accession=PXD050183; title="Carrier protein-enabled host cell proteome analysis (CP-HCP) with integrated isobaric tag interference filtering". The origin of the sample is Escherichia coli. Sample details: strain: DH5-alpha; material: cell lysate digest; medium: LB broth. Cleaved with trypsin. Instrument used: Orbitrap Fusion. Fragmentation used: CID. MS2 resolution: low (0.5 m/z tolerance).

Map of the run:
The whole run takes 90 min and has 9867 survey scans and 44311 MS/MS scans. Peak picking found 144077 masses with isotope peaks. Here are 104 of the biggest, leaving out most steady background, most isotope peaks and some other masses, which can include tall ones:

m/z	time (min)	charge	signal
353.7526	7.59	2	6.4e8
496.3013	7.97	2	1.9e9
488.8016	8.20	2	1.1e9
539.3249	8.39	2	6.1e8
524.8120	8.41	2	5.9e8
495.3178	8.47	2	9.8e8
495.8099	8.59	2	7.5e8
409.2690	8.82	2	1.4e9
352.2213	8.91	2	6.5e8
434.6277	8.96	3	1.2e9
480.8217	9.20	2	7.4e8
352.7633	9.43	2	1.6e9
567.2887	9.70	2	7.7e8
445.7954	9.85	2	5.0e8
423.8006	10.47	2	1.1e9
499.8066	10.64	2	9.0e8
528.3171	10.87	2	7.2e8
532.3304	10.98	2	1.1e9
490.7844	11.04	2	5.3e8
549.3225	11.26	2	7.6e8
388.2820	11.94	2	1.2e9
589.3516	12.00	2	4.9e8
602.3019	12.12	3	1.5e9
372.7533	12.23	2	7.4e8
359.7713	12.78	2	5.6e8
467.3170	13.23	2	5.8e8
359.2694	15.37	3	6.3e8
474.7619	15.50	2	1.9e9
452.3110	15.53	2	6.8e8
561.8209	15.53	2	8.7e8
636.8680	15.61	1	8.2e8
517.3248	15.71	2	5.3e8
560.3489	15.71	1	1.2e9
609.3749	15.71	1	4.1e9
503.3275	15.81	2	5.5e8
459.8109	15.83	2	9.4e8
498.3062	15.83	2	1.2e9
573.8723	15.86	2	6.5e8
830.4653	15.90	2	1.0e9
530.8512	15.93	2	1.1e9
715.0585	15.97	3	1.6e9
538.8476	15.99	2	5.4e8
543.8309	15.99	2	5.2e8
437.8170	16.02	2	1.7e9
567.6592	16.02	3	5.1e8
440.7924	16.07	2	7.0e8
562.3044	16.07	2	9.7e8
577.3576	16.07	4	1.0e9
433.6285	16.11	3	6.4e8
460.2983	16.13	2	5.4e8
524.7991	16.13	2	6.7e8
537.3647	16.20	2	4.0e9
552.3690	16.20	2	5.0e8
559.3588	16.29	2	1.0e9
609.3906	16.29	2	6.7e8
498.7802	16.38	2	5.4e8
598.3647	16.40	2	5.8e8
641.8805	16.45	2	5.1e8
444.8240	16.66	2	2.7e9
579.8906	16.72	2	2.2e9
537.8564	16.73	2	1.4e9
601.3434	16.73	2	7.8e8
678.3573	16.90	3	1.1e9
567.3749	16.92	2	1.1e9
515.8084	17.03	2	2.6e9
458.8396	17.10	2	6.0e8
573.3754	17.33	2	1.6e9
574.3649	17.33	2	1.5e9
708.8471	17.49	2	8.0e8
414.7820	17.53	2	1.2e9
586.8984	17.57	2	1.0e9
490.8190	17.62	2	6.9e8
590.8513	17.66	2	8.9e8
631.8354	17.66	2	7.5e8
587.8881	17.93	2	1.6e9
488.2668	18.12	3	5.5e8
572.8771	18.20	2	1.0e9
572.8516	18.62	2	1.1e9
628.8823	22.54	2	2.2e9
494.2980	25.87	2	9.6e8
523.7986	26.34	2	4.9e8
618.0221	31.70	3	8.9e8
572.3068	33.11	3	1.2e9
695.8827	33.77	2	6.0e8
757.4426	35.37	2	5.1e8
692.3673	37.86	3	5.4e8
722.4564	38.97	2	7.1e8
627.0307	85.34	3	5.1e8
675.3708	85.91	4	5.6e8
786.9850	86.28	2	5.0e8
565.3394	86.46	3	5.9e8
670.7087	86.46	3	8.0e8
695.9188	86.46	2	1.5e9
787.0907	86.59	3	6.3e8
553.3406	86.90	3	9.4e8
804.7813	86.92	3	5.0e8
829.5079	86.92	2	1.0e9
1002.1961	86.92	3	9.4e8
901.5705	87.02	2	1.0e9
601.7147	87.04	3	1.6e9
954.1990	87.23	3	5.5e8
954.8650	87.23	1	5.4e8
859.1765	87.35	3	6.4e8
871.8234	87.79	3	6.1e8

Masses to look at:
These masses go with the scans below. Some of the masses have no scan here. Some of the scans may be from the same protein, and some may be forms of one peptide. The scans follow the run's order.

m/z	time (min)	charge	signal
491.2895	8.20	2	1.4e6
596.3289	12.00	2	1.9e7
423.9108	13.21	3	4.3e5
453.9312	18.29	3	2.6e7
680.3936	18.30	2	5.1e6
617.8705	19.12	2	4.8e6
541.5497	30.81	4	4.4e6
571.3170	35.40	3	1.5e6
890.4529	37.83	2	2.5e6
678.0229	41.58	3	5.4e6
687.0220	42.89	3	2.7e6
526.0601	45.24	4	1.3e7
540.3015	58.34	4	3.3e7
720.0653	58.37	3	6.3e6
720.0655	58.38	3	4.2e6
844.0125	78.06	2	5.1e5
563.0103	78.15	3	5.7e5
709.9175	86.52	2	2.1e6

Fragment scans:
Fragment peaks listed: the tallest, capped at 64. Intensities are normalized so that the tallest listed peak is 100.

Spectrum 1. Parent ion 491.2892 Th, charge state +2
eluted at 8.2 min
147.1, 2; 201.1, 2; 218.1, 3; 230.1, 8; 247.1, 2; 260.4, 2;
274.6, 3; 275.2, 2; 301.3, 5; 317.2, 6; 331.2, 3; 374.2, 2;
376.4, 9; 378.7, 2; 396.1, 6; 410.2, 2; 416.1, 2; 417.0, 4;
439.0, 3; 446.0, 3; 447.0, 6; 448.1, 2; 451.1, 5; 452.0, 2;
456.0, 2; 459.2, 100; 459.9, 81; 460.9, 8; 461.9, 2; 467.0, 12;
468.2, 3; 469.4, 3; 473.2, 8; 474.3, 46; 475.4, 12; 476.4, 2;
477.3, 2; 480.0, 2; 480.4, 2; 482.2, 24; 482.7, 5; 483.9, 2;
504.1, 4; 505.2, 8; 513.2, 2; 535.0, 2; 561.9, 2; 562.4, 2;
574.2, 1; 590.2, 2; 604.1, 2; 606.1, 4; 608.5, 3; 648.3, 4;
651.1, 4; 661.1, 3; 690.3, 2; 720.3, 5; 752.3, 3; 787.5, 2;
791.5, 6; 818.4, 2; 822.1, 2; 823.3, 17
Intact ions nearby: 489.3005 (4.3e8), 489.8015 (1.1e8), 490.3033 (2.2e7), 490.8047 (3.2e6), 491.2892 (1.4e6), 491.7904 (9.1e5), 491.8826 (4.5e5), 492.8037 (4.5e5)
Ranked matches: no reliable match

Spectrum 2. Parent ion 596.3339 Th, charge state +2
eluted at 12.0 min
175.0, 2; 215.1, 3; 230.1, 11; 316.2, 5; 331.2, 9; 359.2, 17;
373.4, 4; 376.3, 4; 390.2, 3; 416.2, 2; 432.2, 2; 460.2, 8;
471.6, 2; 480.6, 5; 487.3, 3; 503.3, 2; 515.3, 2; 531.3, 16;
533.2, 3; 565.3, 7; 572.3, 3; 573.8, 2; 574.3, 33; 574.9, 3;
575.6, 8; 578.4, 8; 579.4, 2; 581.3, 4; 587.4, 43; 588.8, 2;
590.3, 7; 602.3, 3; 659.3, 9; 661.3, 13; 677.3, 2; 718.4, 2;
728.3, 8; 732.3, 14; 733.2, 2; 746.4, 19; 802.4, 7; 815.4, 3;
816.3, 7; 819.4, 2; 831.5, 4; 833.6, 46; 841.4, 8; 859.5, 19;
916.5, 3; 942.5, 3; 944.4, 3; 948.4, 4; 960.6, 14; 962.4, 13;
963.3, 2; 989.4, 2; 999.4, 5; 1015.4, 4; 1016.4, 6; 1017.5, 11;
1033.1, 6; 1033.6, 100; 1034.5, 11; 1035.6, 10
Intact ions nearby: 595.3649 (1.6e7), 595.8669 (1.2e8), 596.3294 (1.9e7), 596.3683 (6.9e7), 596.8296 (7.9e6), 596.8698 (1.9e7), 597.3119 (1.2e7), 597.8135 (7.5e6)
Ranked matches:
#1 (tmt)-ETAAGSLTGR, 0.99
Ions assigned:
y2-NH3 215.1
y3-NH3 316.2
a1 331.2
b1 359.2
a2 432.2
b2 460.2
a3 503.3
y5-H2O 515.3
b3 531.3
y5 533.2
y6-H2O 572.3
a4 574.3
precursor-H2O²⁺ 587.4
y6 590.3
b4 602.3
b5 659.3
y7 661.3
a6 718.4
b6-H2O 728.3
y8 732.3
y8 13C 733.2
b6 746.4
y9-H2O 815.4
y9-NH3 816.3
a7 831.5
y9 833.6
b7-H2O 841.4
b7 859.5
b8-H2O 942.5
b8 960.6
b9-H2O 999.4
b9 1017.5

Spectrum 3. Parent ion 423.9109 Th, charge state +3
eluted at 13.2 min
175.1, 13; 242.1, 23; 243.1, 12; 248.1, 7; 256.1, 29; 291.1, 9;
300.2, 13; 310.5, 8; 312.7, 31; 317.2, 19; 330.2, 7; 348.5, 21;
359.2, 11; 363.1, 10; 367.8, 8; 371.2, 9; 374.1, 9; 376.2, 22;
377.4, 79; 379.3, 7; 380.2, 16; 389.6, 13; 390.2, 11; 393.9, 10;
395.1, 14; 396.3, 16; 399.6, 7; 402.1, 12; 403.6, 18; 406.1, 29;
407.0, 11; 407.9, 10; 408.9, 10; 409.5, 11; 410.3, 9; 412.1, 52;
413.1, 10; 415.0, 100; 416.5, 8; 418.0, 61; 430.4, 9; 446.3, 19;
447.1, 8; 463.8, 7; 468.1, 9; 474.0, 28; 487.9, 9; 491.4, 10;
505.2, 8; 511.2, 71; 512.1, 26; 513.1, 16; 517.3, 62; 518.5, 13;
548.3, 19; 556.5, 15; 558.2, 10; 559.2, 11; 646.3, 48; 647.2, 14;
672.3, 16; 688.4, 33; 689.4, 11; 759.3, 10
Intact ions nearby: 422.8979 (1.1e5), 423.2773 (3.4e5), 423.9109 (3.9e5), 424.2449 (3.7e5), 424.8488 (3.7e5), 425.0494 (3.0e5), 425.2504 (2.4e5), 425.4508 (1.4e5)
Ranked matches:
#1 (tmt)-GSHLESLAAR, 0.99
Ions assigned:
y1 175.1
b4²⁺ 312.7
y3 317.2
b2 374.1
b5²⁺ 377.4
y7²⁺ 380.2
y4-H2O or b6-H2O²⁺ 412.1
precursor-H2O³⁺ 418.0
y4 430.4
b3 511.2
b3 13C 512.1
y5 517.3
b9²⁺ 548.3
y6 646.3
y6 13C 647.2
y7 759.3

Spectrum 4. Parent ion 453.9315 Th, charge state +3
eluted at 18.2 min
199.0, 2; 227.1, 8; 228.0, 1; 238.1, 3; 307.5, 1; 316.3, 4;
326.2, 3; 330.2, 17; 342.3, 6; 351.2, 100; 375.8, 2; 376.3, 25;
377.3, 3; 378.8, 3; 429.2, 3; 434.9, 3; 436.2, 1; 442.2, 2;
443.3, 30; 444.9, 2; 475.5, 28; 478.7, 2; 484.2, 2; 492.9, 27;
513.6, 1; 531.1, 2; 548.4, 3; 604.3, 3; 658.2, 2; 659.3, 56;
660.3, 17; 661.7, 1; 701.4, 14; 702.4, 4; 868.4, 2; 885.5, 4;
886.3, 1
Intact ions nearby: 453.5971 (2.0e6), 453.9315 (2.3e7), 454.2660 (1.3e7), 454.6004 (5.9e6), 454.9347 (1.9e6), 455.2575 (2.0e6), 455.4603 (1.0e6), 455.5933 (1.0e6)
Ranked matches:
#1 (tmt)-DWQPEVK(tmt), 0.99
Ions assigned:
y2²⁺ 238.1
b3²⁺ 330.2
y4-H2O²⁺ 342.3
y4²⁺ 351.2
y1 376.3
y1 13C 377.3
b4²⁺ 378.8
b5²⁺ 443.3
y2 475.5
b6²⁺ 492.9
b2 531.1
y3 604.3
b3 659.3
b3 13C 660.3
y4 701.4
y4 13C 702.4
b5 885.5
b5 13C 886.3

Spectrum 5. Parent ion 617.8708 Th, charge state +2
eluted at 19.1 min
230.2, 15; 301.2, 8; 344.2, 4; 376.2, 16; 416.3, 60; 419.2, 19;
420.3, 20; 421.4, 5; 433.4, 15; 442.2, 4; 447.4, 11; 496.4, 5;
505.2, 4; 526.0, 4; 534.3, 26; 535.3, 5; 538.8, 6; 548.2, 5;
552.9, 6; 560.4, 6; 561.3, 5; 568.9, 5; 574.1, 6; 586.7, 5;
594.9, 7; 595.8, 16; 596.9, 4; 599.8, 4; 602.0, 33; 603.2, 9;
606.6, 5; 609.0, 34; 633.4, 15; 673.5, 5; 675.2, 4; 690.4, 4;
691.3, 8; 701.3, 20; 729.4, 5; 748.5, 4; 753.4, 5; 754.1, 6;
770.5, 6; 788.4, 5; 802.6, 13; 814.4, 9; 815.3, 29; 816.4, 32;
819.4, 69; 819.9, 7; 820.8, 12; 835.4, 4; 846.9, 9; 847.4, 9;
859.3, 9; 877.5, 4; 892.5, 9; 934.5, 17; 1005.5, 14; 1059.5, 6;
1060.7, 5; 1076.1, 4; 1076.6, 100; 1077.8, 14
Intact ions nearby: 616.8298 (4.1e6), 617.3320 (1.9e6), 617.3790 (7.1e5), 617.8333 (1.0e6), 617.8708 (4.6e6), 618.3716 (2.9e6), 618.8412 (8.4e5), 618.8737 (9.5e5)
Ranked matches:
#1 (tmt)-ADWVTGK(tmt), 0.99
Ions assigned:
b1 301.2
y1 376.2
b2 416.3
y2 433.4
y3 534.3
y3 13C 535.3
precursor-H2O²⁺ 609.0
y4 633.4
b4 701.3
y5 819.4
b6 859.3
y6 934.5

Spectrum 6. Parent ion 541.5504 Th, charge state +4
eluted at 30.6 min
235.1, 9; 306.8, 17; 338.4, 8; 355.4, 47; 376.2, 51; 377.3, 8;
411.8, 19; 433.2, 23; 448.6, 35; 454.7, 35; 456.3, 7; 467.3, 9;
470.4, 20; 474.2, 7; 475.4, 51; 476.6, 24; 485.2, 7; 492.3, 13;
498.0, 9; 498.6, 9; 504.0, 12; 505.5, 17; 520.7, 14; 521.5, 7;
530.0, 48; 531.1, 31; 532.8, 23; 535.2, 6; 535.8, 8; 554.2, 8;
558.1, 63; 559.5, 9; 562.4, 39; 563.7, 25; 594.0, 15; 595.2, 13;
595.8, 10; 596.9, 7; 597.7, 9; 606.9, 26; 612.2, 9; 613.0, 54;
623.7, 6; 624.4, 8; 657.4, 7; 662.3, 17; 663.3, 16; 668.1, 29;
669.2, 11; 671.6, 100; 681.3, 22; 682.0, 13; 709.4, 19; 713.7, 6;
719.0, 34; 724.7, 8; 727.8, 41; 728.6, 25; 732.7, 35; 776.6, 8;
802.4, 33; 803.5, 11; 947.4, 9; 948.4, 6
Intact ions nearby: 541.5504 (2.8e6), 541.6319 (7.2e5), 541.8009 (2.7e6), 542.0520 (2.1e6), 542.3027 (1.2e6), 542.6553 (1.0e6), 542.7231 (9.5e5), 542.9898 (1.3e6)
Ranked matches:
#1 (tmt)-VNDIMHTGDEIPHVK(tmt), 0.99
Ions assigned:
y3²⁺ 306.8
y4²⁺ 355.4
y1 376.2
y1 13C 377.3
y5²⁺ 411.8
y10³⁺ 454.7
b6²⁺ 470.4
y2 475.4
b7²⁺ 520.7
b3 558.1
y8²⁺ 562.4
b9-H2O²⁺ 597.7
b9²⁺ 606.9
y9²⁺ 613.0
b10-H2O²⁺ 662.3
b10²⁺ 671.6
y10²⁺ 681.3
y4 709.4
b11-H2O²⁺ 719.0
b11²⁺ 727.8
b12²⁺ 776.6
b5 802.4

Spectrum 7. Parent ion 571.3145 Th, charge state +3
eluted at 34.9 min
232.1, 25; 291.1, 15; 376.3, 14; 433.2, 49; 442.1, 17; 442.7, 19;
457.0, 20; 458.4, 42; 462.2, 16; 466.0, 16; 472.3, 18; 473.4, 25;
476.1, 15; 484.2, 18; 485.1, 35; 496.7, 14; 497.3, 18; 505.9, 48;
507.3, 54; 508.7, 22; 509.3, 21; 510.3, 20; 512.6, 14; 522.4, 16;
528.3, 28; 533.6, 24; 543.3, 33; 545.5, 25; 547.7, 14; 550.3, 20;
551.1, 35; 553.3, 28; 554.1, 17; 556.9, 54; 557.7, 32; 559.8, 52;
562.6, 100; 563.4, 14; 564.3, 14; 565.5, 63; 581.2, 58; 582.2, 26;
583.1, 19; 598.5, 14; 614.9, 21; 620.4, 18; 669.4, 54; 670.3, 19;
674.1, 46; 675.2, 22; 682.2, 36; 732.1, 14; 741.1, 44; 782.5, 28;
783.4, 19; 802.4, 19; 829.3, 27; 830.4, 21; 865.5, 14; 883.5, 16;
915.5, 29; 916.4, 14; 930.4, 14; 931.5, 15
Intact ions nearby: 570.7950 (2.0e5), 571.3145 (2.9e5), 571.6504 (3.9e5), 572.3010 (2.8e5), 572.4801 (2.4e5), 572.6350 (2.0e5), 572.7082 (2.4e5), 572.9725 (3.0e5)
Ranked matches:
#1 (tmt)-LPSAALTFTPHDGR, 0.99
Ions assigned:
y2 232.1
b7-H2O²⁺ 433.2
b7²⁺ 442.7
y8²⁺ 466.0
y4 484.2
b3-H2O 509.3
y9²⁺ 522.4
precursor-H2O³⁺ 565.5
y5 581.2
y5 13C 582.2
b10²⁺ 614.9
b5 669.4
b5 13C 670.3
y6 682.2
b12²⁺ 741.1
b6 782.5
y7 829.3
b7-H2O 865.5
b7 883.5
y8 930.4

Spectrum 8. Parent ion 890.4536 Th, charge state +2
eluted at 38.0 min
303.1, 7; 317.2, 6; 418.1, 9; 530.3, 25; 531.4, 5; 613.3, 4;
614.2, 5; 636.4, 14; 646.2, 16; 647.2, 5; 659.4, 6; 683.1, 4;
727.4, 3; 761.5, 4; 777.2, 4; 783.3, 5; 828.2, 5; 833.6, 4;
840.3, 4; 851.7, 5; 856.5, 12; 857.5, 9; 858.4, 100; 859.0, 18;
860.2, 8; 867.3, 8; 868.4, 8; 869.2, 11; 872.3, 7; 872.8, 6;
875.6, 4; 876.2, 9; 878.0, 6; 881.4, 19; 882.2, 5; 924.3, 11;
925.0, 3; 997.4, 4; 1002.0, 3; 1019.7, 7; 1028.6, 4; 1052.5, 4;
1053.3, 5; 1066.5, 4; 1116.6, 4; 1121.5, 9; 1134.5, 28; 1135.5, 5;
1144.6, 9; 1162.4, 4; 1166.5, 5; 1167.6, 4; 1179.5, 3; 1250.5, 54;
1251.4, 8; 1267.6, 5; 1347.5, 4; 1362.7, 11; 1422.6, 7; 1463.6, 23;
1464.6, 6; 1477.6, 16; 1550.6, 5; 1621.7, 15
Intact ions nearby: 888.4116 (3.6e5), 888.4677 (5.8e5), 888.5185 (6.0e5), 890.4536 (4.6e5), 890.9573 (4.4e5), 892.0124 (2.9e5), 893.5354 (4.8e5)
Ranked matches:
#1 (tmt)-SPVTLEYDLDDAGR, 0.99
Ions assigned:
y3 303.1
b1 317.2
y4 418.1
b4 614.2
y6 646.2
y6 13C 647.2
b5 727.4
b6 856.5
precursor-H2O²⁺ 881.4
y8 924.3
y9 1053.3
b8-H2O 1116.6
b8 1134.5
b8 13C 1135.5
y10 1166.5
y10 13C 1167.6
y11-NH3 1250.5
y11-NH3 13C 1251.4
y11 1267.6
b10 1362.7
y13 1463.6
y13 13C 1464.6
b11 1477.6

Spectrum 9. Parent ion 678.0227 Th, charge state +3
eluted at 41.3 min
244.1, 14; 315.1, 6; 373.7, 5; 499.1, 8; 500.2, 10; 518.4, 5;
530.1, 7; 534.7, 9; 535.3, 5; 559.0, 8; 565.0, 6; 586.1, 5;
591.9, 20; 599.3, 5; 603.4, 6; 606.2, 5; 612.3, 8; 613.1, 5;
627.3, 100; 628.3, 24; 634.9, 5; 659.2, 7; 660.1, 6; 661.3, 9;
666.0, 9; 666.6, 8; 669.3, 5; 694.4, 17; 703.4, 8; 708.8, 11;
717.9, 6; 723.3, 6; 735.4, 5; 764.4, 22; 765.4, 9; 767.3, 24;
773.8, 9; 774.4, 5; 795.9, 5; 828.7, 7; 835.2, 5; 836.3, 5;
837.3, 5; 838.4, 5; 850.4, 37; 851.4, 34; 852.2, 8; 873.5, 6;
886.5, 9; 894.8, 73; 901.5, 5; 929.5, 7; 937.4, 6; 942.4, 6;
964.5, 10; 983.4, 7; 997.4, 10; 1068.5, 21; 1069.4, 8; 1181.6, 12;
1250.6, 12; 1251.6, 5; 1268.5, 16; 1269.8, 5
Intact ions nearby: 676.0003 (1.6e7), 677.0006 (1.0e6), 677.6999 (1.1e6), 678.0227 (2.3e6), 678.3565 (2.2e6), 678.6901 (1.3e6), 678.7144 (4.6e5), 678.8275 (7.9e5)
Ranked matches:
#1 (tmt)-GFTAEDFALSHPGGALGR, 0.99
Ions assigned:
b7²⁺ 499.1
y15³⁺ 500.2
y11²⁺ 518.4
y6 530.1
b8²⁺ 534.7
b3 535.3
y12²⁺ 591.9
b4 606.2
y7 627.3
y7 13C 628.3
b10²⁺ 634.9
b11-H2O²⁺ 694.4
b11²⁺ 703.4
b5 735.4
y8 764.4
y8 13C 765.4
b6 850.4
y17²⁺ 873.5
b17²⁺ 929.5
y10 964.5
b7 997.4
b8 1068.5
b8 13C 1069.4
b9 1181.6
b10-H2O 1250.6
b10-H2O 13C 1251.6
b10 1268.5

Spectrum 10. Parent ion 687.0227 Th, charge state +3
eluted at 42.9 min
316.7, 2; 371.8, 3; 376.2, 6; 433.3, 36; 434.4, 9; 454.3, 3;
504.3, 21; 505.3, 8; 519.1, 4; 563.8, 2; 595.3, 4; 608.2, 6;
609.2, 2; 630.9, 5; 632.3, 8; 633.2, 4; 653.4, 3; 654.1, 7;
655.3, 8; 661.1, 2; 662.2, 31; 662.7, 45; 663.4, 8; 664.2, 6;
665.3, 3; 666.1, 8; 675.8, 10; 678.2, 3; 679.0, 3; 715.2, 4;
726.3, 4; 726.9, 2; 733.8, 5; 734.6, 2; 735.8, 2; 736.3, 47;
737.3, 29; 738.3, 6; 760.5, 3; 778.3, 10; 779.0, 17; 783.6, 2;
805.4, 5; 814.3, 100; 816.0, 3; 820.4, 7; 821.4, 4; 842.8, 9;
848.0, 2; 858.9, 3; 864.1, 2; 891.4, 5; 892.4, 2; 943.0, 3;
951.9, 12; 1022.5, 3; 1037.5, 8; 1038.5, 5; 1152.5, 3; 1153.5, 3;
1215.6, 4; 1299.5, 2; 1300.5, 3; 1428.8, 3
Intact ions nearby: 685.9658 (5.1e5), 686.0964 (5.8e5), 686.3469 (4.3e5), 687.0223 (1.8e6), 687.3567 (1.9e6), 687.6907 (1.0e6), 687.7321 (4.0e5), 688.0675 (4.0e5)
Ranked matches:
#1 (ac)-SHVELQPGFDFQQAGK(tmt), 0.99
Ions assigned:
y4²⁺ 316.7
y1 376.2
y2 433.3
y2 13C 434.4
y6²⁺ 454.3
y3 504.3
y3 13C 505.3
b9²⁺ 519.1
b5 608.2
b5 13C 609.2
y4 632.3
y10²⁺ 662.7
y11²⁺ 726.3
b6 736.3
b6 13C 737.3
y5 760.5
b13²⁺ 778.3
b14²⁺ 814.3
b15²⁺ 842.8
y7 1022.5
b9 1037.5
b9 13C 1038.5
b11 1299.5

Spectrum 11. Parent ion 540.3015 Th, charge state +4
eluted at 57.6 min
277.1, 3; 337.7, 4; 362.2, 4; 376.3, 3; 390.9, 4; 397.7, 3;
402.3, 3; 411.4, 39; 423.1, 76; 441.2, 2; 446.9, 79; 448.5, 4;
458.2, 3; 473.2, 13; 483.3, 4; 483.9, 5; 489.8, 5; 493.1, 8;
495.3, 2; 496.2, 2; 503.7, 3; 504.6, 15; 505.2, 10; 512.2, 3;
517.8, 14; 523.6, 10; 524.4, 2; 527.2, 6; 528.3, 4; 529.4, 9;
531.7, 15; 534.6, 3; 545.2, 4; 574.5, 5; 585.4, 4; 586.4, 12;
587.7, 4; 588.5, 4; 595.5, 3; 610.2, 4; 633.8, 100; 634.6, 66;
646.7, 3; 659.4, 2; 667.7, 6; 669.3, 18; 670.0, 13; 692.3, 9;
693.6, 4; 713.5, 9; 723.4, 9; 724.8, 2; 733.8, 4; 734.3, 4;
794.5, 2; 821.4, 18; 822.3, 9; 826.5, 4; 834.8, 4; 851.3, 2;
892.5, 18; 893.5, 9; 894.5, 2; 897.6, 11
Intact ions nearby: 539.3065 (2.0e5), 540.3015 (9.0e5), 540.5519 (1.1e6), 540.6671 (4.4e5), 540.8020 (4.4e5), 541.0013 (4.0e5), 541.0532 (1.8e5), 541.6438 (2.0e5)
Ranked matches:
#1 (tmt)-DISFEAPNAPHVFQK(tmt), 0.99
Ions assigned:
y1 376.3
b5²⁺ 411.4
y9³⁺ 423.1
y10³⁺ or b6²⁺ 446.9
b2 458.2
b3 545.2
y8²⁺ 585.4
y9²⁺ 633.8
y10²⁺ 669.3
b4 692.3
b5 821.4
b5 13C 822.3
b6 892.5
b6 13C 893.5

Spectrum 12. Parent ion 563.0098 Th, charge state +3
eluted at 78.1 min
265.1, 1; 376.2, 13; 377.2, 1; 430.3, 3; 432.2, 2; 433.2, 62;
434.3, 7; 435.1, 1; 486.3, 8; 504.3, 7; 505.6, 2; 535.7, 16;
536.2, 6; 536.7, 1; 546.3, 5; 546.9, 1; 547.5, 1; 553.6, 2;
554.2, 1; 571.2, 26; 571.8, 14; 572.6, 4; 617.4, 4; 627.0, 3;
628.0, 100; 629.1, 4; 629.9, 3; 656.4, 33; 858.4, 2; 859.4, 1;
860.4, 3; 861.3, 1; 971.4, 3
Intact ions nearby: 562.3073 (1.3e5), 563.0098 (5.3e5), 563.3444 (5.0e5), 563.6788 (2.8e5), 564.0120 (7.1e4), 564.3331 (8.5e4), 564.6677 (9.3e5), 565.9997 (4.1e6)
Ranked matches:
#1 (tmt)-AIDEAELVALGK(tmt), 0.99
Ions assigned:
y1 376.2
y1 13C 377.2
y2 433.2
y2 13C 434.3
b7²⁺ 486.3
b8²⁺ 535.7
y3 546.3
b9²⁺ 571.8
y4 617.4
b10²⁺ 628.0
b11²⁺ 656.4
b6 858.4
b6 13C 859.4
b7 971.4

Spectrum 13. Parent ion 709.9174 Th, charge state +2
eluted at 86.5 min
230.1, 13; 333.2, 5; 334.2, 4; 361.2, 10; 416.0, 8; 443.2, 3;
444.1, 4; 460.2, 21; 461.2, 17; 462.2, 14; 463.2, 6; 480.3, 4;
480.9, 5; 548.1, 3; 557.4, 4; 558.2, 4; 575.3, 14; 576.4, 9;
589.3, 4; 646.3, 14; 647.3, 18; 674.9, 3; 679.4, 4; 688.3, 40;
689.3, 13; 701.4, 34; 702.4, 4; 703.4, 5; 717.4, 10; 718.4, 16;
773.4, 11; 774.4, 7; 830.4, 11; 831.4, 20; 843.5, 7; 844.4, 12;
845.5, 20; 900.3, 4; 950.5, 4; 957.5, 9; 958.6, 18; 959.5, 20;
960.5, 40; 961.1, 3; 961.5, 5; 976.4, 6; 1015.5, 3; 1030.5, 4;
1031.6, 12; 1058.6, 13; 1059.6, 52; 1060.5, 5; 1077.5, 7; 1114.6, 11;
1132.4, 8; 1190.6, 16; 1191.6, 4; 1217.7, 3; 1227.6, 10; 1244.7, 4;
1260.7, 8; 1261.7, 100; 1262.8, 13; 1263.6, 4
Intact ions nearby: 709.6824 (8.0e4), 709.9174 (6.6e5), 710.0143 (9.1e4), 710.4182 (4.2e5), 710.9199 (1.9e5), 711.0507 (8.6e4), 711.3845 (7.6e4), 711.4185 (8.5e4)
Ranked matches:
#1 (tmt)-MTLAALEATLR, 0.99
Ions assigned:
a1 333.2
b1 361.2
y4-NH3 443.2
b2-H2O 444.1
y4 460.2
b2 462.2
b3-NH3 558.2
b3 575.3
y5 589.3
b4 646.3
b5 717.4
y7 773.4
y7 13C 774.4
b6 830.4
y8 844.4
y9 957.5
b7 959.5
b8 1030.5
y10 1058.6
b10 1244.7

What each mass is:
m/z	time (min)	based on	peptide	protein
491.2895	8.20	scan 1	no label	-
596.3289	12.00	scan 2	(tmt)-ETAAGSLTGR	fpr
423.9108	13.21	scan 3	(tmt)-GSHLESLAAR	selA
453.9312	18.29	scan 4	(tmt)-DWQPEVK(tmt)	secB
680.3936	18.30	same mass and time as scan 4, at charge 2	(tmt)-DWQPEVK(tmt)	secB
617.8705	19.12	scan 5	(tmt)-ADWVTGK(tmt)	fpr
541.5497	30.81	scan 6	(tmt)-VNDIMHTGDEIPHVK(tmt)	kdsD
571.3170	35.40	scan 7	(tmt)-LPSAALTFTPHDGR	selA
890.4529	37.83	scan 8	(tmt)-SPVTLEYDLDDAGR	selA
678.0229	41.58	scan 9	(tmt)-GFTAEDFALSHPGGALGR	kdsD
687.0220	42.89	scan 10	(ac)-SHVELQPGFDFQQAGK(tmt)	kdsD
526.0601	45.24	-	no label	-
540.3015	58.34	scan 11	(tmt)-DISFEAPNAPHVFQK(tmt)	secB
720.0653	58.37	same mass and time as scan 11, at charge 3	(tmt)-DISFEAPNAPHVFQK(tmt)	secB
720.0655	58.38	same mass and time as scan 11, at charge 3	(tmt)-DISFEAPNAPHVFQK(tmt)	secB
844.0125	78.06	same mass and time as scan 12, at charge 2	(tmt)-AIDEAELVALGK(tmt)	selA
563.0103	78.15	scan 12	(tmt)-AIDEAELVALGK(tmt)	selA
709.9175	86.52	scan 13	(tmt)-MTLAALEATLR	selA

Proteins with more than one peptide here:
- Scans 2 and 5: 2 peptides of Flavodoxin/ferredoxin--NADP reductase (fpr, P28861). These scans cover residues 2-8 and 175-184 of its 248 residues.
- Scans 3, 7, 8, 12 and 13: 5 peptides of L-seryl-tRNA(Sec) selenium transferase (selA, P0A822). These scans cover residues 114-127, 238-249, 329-339 and 404-427 of its 463 residues.
- Scans 4 and 11: 2 peptides of Protein-export protein SecB (secB, P0AG88). These scans cover residues 20-41 of its 155 residues.
- Scans 6, 9 and 10: 3 peptides of Arabinose 5-phosphate isomerase KdsD (kdsD, Q8X9J0). These scans cover residues 2-17, 183-200 and 206-220 of its 328 residues.